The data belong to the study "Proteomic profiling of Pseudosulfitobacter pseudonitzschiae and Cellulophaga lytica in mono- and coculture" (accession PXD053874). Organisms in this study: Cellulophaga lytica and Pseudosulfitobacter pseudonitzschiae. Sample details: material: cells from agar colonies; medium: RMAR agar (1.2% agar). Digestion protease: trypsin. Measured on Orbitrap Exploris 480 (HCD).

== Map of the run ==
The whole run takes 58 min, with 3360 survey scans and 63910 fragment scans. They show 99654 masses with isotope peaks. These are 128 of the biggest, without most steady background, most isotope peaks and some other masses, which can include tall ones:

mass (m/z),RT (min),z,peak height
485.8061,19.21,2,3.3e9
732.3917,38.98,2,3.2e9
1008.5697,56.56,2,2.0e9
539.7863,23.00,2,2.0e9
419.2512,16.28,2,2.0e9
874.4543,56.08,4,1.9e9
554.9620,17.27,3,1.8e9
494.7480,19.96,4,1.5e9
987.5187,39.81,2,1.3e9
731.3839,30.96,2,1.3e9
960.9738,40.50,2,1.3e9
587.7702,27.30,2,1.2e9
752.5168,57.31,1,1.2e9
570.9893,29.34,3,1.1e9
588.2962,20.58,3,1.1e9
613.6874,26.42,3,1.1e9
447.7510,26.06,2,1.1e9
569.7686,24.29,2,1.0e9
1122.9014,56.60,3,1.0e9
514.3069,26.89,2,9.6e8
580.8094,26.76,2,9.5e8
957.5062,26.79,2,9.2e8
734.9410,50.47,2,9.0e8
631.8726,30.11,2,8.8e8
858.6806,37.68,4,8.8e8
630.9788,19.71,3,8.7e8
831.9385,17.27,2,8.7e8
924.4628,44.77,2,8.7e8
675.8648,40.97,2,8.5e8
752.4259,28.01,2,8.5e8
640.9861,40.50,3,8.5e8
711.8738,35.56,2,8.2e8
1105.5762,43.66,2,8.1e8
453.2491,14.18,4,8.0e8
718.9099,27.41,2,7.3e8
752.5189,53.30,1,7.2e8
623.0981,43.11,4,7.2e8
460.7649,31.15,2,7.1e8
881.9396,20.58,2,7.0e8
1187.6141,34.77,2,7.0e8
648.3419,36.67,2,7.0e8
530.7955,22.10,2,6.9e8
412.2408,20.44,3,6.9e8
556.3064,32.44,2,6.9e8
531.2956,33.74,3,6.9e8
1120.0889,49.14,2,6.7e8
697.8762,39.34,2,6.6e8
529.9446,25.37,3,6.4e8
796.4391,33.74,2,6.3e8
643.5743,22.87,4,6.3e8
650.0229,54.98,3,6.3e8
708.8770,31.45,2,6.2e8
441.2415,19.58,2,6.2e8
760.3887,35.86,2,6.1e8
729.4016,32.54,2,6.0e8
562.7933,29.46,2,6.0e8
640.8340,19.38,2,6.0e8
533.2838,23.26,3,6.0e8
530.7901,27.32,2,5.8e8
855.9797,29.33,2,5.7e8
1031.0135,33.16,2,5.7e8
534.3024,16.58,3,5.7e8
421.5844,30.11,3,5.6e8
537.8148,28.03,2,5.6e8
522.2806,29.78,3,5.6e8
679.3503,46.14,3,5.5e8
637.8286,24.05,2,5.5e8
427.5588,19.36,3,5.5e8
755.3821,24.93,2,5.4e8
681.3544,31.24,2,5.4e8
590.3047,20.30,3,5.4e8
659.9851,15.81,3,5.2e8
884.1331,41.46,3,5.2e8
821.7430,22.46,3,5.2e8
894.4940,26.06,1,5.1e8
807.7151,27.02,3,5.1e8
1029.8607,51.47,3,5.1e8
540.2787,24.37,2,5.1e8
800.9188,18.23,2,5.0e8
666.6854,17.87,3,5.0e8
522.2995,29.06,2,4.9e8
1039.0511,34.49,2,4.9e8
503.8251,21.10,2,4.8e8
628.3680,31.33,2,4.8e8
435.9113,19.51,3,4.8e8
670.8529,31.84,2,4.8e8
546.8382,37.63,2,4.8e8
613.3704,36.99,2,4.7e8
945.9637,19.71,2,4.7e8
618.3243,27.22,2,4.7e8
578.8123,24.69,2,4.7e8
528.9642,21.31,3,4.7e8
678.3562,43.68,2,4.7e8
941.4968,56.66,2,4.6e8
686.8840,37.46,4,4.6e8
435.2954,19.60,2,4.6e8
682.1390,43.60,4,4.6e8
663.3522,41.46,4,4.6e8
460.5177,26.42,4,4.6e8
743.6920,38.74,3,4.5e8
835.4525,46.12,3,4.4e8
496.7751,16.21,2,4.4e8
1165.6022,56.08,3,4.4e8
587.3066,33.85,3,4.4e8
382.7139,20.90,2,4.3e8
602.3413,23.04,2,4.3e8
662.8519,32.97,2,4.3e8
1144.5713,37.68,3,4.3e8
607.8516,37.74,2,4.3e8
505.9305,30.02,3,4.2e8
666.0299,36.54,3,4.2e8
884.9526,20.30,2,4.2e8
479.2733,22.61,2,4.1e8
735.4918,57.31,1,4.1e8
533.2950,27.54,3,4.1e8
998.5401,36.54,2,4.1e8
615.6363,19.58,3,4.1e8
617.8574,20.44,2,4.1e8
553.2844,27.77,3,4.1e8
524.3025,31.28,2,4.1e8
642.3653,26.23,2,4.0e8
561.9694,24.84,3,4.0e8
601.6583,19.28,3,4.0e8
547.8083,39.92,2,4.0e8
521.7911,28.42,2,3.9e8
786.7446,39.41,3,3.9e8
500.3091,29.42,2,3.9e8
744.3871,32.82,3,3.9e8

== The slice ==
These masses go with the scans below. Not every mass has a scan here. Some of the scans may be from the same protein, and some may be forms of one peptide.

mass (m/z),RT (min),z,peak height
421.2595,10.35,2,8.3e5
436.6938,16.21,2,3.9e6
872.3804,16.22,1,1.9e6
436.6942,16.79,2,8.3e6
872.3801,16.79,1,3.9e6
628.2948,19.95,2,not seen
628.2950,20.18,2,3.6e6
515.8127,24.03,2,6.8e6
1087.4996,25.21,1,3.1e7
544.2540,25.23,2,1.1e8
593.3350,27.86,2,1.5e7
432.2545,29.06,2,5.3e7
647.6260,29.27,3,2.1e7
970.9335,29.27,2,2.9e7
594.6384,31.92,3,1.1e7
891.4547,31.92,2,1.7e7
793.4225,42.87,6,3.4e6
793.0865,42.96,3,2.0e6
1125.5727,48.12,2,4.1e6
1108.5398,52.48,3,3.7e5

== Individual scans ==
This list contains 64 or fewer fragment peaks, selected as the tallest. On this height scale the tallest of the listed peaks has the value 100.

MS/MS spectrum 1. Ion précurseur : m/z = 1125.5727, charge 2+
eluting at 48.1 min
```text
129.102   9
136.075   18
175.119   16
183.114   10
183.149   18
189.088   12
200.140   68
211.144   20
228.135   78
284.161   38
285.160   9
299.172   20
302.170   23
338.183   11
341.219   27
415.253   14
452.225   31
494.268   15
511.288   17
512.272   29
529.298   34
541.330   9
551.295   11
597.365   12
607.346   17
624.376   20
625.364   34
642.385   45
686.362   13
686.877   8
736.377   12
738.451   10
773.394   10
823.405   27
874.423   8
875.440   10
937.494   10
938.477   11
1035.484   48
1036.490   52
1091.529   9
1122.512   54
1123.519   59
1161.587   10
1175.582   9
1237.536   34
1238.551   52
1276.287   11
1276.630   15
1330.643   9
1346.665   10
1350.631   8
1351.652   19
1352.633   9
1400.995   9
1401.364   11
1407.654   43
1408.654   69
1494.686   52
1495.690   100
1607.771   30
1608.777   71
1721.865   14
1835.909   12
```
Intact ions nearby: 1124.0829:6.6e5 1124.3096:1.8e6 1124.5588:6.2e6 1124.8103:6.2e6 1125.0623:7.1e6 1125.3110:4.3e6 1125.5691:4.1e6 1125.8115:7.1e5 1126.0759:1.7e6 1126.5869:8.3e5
Peptide call: TSILNILSGLDSPDSGQVNYR at M+1
Conf.: 80%
Matched peaks:
175.12	y1
338.18	y2
452.23	y3
551.30	y4
736.38	y6
823.41	y7
1035.48	y9
1122.51	y10
1237.54	y11
1350.63	y12
1407.65	y13
1494.69	y14
1607.77	y15
189.09	b2
302.17	b3
415.25	b4
529.30	b5
642.39	b6
284.16	b3-H2O
511.29	b5-H2O
512.27	b5-NH3
624.38	b6-H2O
625.36	b6-NH3
738.45	b7-NH3
200.14	int(LN-CO)
228.14	int(LN)
341.22	int(ILN)
136.08	Imm-Y
1036.49	y9 iso1
1123.52	y10 iso1
1408.65	y13 iso1
1495.69	y14 iso1
1608.78	y15 iso1

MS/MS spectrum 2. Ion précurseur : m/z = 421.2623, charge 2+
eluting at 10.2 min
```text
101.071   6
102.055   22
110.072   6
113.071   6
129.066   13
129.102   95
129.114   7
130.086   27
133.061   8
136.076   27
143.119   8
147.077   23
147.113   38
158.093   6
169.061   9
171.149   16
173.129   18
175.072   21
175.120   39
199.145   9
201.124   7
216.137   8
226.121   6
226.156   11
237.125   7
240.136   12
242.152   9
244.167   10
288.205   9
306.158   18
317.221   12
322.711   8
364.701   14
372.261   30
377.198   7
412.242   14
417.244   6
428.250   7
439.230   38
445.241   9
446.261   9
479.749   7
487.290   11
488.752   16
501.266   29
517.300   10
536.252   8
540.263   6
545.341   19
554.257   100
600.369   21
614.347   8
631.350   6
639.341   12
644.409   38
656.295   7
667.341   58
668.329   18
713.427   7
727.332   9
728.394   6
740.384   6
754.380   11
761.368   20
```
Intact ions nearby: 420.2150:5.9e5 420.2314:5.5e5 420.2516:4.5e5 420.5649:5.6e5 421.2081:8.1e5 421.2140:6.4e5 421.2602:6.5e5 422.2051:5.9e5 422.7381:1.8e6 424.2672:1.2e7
Peptide call: AGIIDPKK
Conf.: 90%
Matched peaks:
147.11	y1
372.26	y3
487.29	y4
600.37	y5
129.07	b2
242.15	b3
129.10	y1-H2O
130.09	y1-NH3
101.07	a2
Probable second peptide in the scan: SSIDTYR, charge 2, m/z 421.21; its peaks: b2 175.07, y1 175.12, y3 439.23, y4 554.26, y5 667.34, y6 754.38

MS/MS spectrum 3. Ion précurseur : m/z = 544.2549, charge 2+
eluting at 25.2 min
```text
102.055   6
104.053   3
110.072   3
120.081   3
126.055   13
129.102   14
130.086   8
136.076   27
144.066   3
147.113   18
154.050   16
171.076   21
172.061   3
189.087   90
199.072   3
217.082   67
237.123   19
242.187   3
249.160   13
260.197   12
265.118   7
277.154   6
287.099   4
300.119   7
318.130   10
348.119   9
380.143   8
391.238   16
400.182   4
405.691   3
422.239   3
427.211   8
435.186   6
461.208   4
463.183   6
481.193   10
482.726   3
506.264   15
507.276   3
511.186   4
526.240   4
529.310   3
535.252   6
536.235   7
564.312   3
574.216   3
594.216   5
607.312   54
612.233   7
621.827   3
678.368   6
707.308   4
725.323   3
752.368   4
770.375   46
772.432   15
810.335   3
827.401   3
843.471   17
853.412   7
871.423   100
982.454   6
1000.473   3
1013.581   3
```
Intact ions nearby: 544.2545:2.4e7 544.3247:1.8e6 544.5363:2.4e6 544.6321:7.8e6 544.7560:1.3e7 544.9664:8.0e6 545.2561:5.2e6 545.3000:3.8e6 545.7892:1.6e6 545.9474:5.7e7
Peptide call: SETYTDMLK
Conf.: 99%
Matched peaks:
147.11	y1
260.20	y2
391.24	y3
506.26	y4
607.31	y5
770.38	y6
871.42	y7
1000.47	y8
217.08	b2
318.13	b3
481.19	b4
129.10	y1-H2O
130.09	y1-NH3
242.19	y2-H2O
752.37	y6-H2O
853.41	y7-H2O
427.21	y7-H2O^2
982.45	y8-H2O
199.07	b2-H2O
300.12	b3-H2O
463.18	b4-H2O
189.09	a2
535.25	prec-H2O^2
237.12	int(TY-CO)
265.12	int(TY)
380.14	int(YTD)
461.21	int(TDML)
511.19	int(YTDM)
102.06	Imm-E
104.05	Imm-M
136.08	Imm-Y

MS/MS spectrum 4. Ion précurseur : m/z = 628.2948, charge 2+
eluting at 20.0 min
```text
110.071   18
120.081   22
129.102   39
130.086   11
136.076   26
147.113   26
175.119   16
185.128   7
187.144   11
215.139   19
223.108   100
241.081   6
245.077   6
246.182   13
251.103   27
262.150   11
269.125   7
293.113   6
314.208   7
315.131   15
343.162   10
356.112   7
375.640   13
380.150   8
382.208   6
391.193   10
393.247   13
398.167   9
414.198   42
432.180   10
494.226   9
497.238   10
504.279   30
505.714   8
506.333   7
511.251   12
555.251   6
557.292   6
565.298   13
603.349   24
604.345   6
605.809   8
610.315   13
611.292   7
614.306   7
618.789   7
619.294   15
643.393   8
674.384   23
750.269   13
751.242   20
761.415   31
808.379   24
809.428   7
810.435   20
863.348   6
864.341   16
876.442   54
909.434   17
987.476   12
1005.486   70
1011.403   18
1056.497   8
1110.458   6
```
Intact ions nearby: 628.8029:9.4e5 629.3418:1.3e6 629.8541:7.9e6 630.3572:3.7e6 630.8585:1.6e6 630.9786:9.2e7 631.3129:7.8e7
Peptide call: SYEDSAVLESR
Conf.: 99%
Matched peaks:
175.12	y1
262.15	y2
391.19	y3
504.28	y4
603.35	y5
674.38	y6
761.42	y7
876.44	y8
1005.49	y9
251.10	b2
380.15	b3
987.48	y9-H2O
223.11	a2
619.29	prec-H2O^2
245.08	int(ED)
293.11	int(YE)
136.08	Imm-Y

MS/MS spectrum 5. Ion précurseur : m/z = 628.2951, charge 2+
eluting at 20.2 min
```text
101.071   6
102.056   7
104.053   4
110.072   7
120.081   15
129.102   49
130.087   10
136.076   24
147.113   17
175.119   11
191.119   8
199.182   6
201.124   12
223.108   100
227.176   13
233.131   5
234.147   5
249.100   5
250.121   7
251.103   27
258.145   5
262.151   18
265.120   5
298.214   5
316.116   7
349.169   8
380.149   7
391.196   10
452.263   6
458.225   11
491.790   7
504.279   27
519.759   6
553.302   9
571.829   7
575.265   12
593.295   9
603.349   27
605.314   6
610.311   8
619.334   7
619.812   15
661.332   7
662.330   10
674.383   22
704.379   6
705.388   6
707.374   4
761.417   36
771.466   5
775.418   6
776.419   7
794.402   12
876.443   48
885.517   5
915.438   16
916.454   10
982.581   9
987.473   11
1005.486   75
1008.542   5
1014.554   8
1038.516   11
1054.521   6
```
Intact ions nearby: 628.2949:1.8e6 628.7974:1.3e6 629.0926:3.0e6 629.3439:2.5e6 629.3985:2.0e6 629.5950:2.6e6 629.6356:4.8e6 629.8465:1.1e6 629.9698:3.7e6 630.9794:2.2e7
Same precursor as scan 4 and at about the same time. Shared peaks include scan 4's y2, y3, y4, y5, y6, y7, y8 and y9.
Peptide call: SYEDSAVLESR
Conf.: 99%
Matched peaks:
175.12	y1
262.15	y2
391.20	y3
504.28	y4
603.35	y5
674.38	y6
761.42	y7
876.44	y8
1005.49	y9
251.10	b2
380.15	b3
987.47	y9-H2O
223.11	a2
258.15	int(SAV)
102.06	Imm-E
136.08	Imm-Y

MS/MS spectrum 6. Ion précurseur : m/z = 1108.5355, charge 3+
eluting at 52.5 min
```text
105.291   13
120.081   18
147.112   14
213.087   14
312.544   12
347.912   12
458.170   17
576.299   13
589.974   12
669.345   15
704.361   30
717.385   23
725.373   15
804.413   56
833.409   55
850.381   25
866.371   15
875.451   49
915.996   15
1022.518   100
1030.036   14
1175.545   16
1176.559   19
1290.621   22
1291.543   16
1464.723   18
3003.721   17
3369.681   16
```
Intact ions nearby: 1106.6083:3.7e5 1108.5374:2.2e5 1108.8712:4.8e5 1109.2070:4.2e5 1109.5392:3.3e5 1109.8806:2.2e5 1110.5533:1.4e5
Peptide call: VSFLEQEPNMDPDLTIEETIFASDNEVLK
Conf.: 90%
Matched peaks:
147.11	y1
717.39	y6
804.41	y7
875.45	y8
1022.52	y9
576.30	b5
704.36	b6
833.41	b7
1175.55	b10
213.09	int(DP)
458.17	int(PNMD)
669.35	int(PDLTIE)
120.08	Imm-F
1176.56	b10 iso1

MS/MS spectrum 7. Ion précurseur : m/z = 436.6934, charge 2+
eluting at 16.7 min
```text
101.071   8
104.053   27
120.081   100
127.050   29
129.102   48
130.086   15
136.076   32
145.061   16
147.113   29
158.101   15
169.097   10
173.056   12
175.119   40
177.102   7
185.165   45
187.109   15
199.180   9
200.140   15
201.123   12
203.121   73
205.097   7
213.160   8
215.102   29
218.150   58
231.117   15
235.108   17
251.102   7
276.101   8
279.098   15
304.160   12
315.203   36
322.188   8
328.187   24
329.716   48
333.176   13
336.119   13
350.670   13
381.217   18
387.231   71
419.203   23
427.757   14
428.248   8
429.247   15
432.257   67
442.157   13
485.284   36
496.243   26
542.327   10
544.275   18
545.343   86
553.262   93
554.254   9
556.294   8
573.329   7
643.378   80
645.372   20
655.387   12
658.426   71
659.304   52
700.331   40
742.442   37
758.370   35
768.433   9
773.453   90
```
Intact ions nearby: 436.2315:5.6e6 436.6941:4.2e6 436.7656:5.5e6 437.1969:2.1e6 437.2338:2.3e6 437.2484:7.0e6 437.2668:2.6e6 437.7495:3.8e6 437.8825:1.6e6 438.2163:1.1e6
Peptide call: GDFGYDAK
Conf.: 99%
Matched peaks:
147.11	y1
218.15	y2
333.18	y3
496.24	y4
553.26	y5
700.33	y6
350.67	y6^2
173.06	b2
129.10	y1-H2O
130.09	y1-NH3
200.14	y2-H2O
201.12	y2-NH3
145.06	a2
336.12	int(GYD)
120.08	Imm-F
136.08	Imm-Y
Probable second peptide in the scan: IVDYYAK, charge 2, m/z 436.23; its peaks: b2 213.16, b3 328.19, y3 381.22, y4 544.28, y5 659.30, y6 758.37

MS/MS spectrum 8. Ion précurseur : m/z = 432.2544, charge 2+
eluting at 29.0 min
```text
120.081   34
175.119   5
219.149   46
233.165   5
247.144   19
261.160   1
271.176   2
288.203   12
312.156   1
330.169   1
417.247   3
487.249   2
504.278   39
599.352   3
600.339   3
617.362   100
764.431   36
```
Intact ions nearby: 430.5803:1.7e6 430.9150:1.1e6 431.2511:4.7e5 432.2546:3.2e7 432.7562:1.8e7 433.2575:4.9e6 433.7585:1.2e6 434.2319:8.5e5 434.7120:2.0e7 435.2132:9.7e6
Peptide call: FVVTLER
Conf.: 35%
Matched peaks:
175.12	y1
417.25	y3
617.36	y5
247.14	b2
599.35	y5-H2O
600.34	y5-NH3
219.15	a2
120.08	Imm-F

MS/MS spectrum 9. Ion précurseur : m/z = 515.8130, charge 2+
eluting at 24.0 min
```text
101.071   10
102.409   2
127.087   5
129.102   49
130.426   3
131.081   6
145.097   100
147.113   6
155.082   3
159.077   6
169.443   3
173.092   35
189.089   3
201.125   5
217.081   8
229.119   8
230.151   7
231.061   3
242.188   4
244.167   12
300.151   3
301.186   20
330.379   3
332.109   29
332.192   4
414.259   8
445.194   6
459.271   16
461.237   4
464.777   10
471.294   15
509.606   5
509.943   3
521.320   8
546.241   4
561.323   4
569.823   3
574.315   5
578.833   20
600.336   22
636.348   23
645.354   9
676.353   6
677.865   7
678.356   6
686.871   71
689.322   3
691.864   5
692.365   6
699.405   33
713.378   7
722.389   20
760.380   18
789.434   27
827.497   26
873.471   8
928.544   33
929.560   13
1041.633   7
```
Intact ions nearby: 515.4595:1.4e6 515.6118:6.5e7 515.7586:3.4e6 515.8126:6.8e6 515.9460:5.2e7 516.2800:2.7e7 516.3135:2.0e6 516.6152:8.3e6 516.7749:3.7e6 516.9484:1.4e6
Peptide call: LKLDDVSLK
Conf.: 85%
Matched peaks:
147.11	y1
561.32	y5
676.35	y6
789.43	y7
459.27	y8^2
242.19	b2
129.10	y1-H2O
Probable second peptide in the scan: TATDDLTKVEGIGPK, charge 3, m/z 515.61; its peaks: b2 173.09, y2 244.17, y3 301.19, y5 471.29, y6 600.34, y7 699.41, y8 827.50, y9 928.54, y10 1041.63

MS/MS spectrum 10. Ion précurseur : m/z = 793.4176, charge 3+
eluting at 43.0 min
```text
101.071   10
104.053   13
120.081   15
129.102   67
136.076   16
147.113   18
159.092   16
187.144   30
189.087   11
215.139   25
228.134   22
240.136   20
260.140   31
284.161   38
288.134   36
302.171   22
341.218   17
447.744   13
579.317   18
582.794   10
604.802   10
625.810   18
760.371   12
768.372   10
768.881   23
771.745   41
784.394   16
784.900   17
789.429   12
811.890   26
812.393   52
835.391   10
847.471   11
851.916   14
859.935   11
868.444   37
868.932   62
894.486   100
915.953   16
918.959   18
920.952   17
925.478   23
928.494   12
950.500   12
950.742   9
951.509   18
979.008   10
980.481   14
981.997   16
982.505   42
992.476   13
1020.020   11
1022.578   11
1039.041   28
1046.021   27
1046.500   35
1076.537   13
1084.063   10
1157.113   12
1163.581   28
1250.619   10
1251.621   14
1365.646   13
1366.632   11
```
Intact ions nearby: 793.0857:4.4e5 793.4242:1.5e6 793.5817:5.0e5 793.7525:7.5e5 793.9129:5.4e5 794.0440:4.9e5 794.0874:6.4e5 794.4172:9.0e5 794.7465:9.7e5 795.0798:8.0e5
Peptide call: TSILNILSGLDSPDSGQVNYRK at M+1
Conf.: 60%
Alternative assignments: TSILN[Deamidated]ILSGLDSPDSGQVNYRK, probability 35%
Deamidation and a 13C precursor both add about 1 Da.
Matched peaks, taking the likeliest candidate:
147.11	y1
951.51	y8
1163.58	y10
1250.62	y11
625.81	y11^2
1365.65	y12
768.37	y14^2
811.89	y15^2
868.44	y16^2
982.00	y18^2
189.09	b2
302.17	b3
129.10	y1-H2O
859.94	y16-NH3^2
284.16	b3-H2O
341.22	int(ILN)
101.07	Imm-Q
136.08	Imm-Y
768.88	y14^2 iso1
812.39	y15^2 iso1
982.51	y18^2 iso1
1251.62	y11 iso1

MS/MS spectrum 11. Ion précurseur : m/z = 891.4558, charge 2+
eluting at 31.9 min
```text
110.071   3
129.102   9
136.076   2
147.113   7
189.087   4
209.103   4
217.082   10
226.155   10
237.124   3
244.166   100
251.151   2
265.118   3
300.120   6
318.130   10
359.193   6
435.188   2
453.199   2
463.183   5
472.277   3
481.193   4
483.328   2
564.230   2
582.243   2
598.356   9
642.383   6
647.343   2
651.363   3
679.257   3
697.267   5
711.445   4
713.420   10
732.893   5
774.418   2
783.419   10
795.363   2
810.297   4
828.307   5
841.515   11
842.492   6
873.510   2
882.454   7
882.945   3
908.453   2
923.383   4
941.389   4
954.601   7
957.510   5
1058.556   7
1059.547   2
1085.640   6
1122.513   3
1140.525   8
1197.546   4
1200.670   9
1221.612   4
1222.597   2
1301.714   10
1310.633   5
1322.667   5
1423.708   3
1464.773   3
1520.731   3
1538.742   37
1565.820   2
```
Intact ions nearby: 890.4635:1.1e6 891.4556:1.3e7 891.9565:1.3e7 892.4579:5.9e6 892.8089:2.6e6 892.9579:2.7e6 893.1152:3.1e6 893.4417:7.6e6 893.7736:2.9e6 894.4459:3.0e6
Compared with scan 3, the neutral mass is about 694.40 Da heavier. Recurring here: scan 3's b2, b3, b4 and y1. Shifted by that mass: that scan's y2 to 954.60 (y9 here), y3 to 1085.64 (y10 here), y4 to 1200.67 (y11 here), y5 to 1301.71 (y12 here), y6 to 1464.77 (y13 here).
Peptide call: SETYTDMLKAGIIDPK
Conf.: 99%
Matched peaks:
147.11	y1
244.17	y2
359.19	y3
472.28	y4
642.38	y6
713.42	y7
841.52	y8
954.60	y9
1085.64	y10
1200.67	y11
1301.71	y12
651.36	y12^2
1464.77	y13
732.89	y13^2
1565.82	y14
783.42	y14^2
217.08	b2
318.13	b3
481.19	b4
582.24	b5
697.27	b6
828.31	b7
941.39	b8
1140.53	b10
1197.55	b11
1310.63	b12
1423.71	b13
1538.74	b14
129.10	y1-H2O
226.16	y2-H2O
774.42	y14-H2O^2
300.12	b3-H2O
463.18	b4-H2O
564.23	b5-H2O
679.26	b6-H2O
810.30	b7-H2O
923.38	b8-H2O
1122.51	b10-H2O
1520.73	b14-H2O
189.09	a2
453.20	a4
882.45	prec-H2O^2
882.95	prec-NH3^2
237.12	int(TY-CO)
265.12	int(TY)
136.08	Imm-Y

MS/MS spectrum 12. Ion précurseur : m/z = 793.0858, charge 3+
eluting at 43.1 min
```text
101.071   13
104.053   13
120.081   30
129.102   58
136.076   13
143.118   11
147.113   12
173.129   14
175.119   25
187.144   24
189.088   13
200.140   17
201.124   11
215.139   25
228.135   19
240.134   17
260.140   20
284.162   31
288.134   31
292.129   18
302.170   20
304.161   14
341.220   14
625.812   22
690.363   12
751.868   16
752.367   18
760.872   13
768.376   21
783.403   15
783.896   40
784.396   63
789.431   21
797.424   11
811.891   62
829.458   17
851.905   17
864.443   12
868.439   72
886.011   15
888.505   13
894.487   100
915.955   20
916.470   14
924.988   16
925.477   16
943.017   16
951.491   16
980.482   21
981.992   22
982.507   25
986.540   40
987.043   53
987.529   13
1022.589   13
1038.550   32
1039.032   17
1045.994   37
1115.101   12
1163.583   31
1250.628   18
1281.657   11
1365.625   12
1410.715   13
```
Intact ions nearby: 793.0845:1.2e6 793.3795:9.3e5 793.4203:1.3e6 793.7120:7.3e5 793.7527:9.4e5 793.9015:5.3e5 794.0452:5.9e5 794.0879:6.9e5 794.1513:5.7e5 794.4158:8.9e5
Peptide call: TSILNILSGLDSPDSGQVNYRK
Conf.: 99%
Matched peaks:
147.11	y1
951.49	y8
1163.58	y10
1250.63	y11
625.81	y11^2
1365.63	y12
768.38	y14^2
811.89	y15^2
868.44	y16^2
924.99	y17^2
981.99	y18^2
1038.55	y19^2
189.09	b2
302.17	b3
129.10	y1-H2O
915.96	y17-H2O^2
916.47	y17-NH3^2
284.16	b3-H2O
341.22	int(ILN)
101.07	Imm-Q
136.08	Imm-Y

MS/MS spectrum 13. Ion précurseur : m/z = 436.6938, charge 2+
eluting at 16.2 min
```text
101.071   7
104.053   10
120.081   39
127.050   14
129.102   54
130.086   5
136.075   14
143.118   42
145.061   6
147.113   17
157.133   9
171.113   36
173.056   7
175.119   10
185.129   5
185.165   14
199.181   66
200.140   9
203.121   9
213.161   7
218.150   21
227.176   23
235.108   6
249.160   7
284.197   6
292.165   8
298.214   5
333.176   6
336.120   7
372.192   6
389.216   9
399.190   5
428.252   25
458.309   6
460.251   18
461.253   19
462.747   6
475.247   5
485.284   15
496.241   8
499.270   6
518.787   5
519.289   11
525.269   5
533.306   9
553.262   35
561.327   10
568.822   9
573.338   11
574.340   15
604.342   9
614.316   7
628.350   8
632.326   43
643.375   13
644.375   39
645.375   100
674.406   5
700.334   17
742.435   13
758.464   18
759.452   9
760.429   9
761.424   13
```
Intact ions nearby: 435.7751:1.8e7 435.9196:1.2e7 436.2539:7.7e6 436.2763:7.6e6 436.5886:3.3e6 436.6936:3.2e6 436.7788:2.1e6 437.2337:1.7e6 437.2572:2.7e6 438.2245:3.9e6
The same precursor as scan 7 and at about the same time. Shared peaks include scan 7's b2, y1, y2, y3, y4, y5 and y6.
Peptide call: GDFGYDAK
Conf.: 99%
Matched peaks:
147.11	y1
218.15	y2
333.18	y3
496.24	y4
553.26	y5
700.33	y6
173.06	b2
129.10	y1-H2O
130.09	y1-NH3
200.14	y2-H2O
145.06	a2
120.08	Imm-F
136.08	Imm-Y
Probable second peptide in the scan: IIAIANQK, charge 2, m/z 435.78; its peaks: b2 227.18, b3 298.21, y3 389.22, y4 460.25, y5 573.34, y6 644.38

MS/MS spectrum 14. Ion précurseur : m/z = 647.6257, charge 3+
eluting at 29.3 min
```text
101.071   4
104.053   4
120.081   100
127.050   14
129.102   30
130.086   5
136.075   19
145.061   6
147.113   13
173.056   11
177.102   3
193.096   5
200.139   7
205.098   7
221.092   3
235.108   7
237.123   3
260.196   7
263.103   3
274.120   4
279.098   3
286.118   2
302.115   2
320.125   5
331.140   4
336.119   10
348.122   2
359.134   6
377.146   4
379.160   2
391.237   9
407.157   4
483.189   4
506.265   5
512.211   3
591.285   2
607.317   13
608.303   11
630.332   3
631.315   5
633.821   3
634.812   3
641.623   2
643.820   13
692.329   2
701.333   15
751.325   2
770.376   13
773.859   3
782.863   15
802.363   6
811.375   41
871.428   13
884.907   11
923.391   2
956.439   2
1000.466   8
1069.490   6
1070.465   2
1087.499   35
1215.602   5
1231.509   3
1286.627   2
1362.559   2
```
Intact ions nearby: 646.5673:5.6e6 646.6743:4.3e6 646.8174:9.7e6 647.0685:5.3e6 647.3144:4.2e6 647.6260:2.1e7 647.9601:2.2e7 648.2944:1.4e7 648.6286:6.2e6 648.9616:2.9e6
Relative to scan 3, the neutral mass is about 853.36 Da heavier. Shared peaks include scan 3's y1, y2, y3, y4, y5, y6, y7 and y8.
Peptide call: GDFGYDAKSETYTDMLK
Conf.: 99%
Matched peaks:
147.11	y1
260.20	y2
391.24	y3
506.27	y4
607.32	y5
770.38	y6
871.43	y7
1000.47	y8
1087.50	y9
1215.60	y10
608.30	y10^2
1286.63	y11
643.82	y11^2
701.33	y12^2
782.86	y13^2
811.38	y14^2
884.91	y15^2
173.06	b2
320.13	b3
377.15	b4
129.10	y1-H2O
130.09	y1-NH3
1069.49	y9-H2O
1070.47	y9-NH3
634.81	y11-H2O^2
692.33	y12-H2O^2
773.86	y13-H2O^2
802.36	y14-H2O^2
302.12	b3-H2O
359.13	b4-H2O
923.39	b9-H2O
145.06	a2
641.62	prec-H2O^3
177.10	int(FG-CO)
193.10	int(GY-CO)
200.14	int(AK)
205.10	int(FG)
221.09	int(GY)
235.11	int(DF-CO)
263.10	int(DF)
279.10	int(YD)
336.12	int(GYD)
348.12	int(TDM)
407.16	int(GYDA)
483.19	int(DFGY)
104.05	Imm-M
120.08	Imm-F
136.08	Imm-Y

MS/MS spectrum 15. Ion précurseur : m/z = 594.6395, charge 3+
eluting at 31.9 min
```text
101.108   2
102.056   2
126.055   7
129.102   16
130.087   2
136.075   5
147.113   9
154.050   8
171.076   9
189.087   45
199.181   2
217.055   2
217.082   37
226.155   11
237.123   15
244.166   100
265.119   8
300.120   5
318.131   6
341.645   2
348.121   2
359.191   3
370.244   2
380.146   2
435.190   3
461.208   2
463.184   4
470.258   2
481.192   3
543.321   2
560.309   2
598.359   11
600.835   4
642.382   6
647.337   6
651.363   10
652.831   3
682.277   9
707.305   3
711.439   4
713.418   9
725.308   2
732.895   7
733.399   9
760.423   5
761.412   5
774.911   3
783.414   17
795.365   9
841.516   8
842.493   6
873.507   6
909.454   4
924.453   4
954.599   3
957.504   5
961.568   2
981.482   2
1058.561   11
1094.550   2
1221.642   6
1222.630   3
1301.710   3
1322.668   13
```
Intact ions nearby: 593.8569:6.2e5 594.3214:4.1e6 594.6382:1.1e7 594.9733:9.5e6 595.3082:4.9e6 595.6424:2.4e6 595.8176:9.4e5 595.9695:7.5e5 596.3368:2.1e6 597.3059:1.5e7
The same neutral mass as scan 11, at another charge and at about the same time. The peaks in common include scan 11's y6, y7, y8, y9, y12, y12^2, y13^2 and y14^2.
Peptide call: SETYTDMLKAGIIDPK
Conf.: 99%
Matched peaks:
147.11	y1
244.17	y2
359.19	y3
642.38	y6
713.42	y7
841.52	y8
954.60	y9
543.32	y10^2
600.84	y11^2
1301.71	y12
651.36	y12^2
732.90	y13^2
783.41	y14^2
217.08	b2
318.13	b3
481.19	b4
129.10	y1-H2O
130.09	y1-NH3
226.16	y2-H2O
774.91	y14-NH3^2
300.12	b3-H2O
463.18	b4-H2O
189.09	a2
237.12	int(TY-CO)
265.12	int(TY)
348.12	int(TDM)
370.24	int(LKAG)
380.15	int(YTD)
461.21	int(TDML)
101.11	Imm-K
102.06	Imm-E
136.08	Imm-Y
733.40	y13^2 iso1

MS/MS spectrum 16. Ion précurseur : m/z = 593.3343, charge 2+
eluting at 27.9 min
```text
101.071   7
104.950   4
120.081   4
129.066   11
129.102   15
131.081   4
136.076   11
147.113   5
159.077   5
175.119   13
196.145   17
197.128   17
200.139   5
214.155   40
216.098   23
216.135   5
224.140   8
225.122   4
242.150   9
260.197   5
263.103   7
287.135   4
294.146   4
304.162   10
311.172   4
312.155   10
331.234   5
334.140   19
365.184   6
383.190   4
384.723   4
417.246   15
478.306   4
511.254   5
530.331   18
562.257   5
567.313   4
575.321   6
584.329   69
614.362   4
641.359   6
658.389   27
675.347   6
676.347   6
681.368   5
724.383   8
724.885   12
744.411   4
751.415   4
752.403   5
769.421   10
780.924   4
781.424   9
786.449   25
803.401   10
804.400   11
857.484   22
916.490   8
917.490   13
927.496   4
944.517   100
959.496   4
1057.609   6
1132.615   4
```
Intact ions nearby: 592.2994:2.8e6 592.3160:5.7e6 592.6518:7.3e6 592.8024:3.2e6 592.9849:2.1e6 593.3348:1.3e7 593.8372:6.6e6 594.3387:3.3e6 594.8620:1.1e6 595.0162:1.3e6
Peptide call: QISAQQLLER
Conf.: 99%
Matched peaks:
175.12	y1
304.16	y2
417.25	y3
530.33	y4
658.39	y5
786.45	y6
857.48	y7
944.52	y8
1057.61	y9
242.15	b2
769.42	b7
287.14	y2-NH3
641.36	y5-NH3
384.72	y6-H2O^2
927.50	y8-NH3
224.14	b2-H2O
225.12	b2-NH3
311.17	b3-H2O
312.16	b3-NH3
383.19	b4-NH3
511.25	b5-NH3
751.42	b7-H2O
101.07	a1
214.16	a2
584.33	prec-H2O^2
131.08	int(SA-CO)
159.08	int(SA)
Probable second peptide in the scan: TNLSDLSKIQLNEGSR, charge 3, m/z 592.32; its peaks: b2 216.10, y5 562.26, y6 675.35, y7 803.40, y8 916.49

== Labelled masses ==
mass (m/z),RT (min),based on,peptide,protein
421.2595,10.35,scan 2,AGIIDPKK,groEL
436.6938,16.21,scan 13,GDFGYDAK,groEL
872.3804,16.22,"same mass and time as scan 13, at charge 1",GDFGYDAK,groEL
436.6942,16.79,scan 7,GDFGYDAK,groEL
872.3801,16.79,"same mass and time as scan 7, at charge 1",GDFGYDAK,groEL
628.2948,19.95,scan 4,SYEDSAVLESR,ABC transporter related protein (F0RFD0)
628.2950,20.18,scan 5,SYEDSAVLESR,ABC transporter related protein (F0RFD0)
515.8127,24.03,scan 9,LKLDDVSLK,ABC transporter related protein (F0RFD0)
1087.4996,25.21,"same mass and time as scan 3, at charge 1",SETYTDMLK,groEL
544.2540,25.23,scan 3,SETYTDMLK,groEL
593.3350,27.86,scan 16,QISAQQLLER,ABC transporter related protein (F0RFD0)
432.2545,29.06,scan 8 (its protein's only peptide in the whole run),FVVTLER (only a guess),"IclR family transcriptional regulator (A0A9Q2P4P1), if the peptide is right (rests on one peptide)"
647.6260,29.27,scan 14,GDFGYDAKSETYTDMLK,groEL
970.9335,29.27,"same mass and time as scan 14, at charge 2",GDFGYDAKSETYTDMLK,groEL
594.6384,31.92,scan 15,SETYTDMLKAGIIDPK,groEL
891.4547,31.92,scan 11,SETYTDMLKAGIIDPK,groEL
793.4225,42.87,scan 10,TSILNILSGLDSPDSGQVNYRK at M+1 (uncertain),ABC transporter related protein (F0RFD0)
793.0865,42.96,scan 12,TSILNILSGLDSPDSGQVNYRK,ABC transporter related protein (F0RFD0)
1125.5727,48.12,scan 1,TSILNILSGLDSPDSGQVNYR at M+1 (uncertain),"ABC transporter related protein (F0RFD0), if the peptide is right"
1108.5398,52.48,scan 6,VSFLEQEPNMDPDLTIEETIFASDNEVLK,ABC transporter related protein (F0RFD0)

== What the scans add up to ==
- Scans 2, 3, 7, 11, 13, 14 and 15: 5 peptides of Chaperonin GroEL (groEL, F0RCC5). These scans cover residues 474-498 of its 544 residues.
- Scans 4, 5, 6, 9, 10, 12 and 16: 5 peptides of ABC transporter related protein (Celly_0037, F0RFD0). These scans cover residues 43-64, 68-96, 140-148, 411-420 and 522-532 of its 624 residues. Scan 1 may belong here too.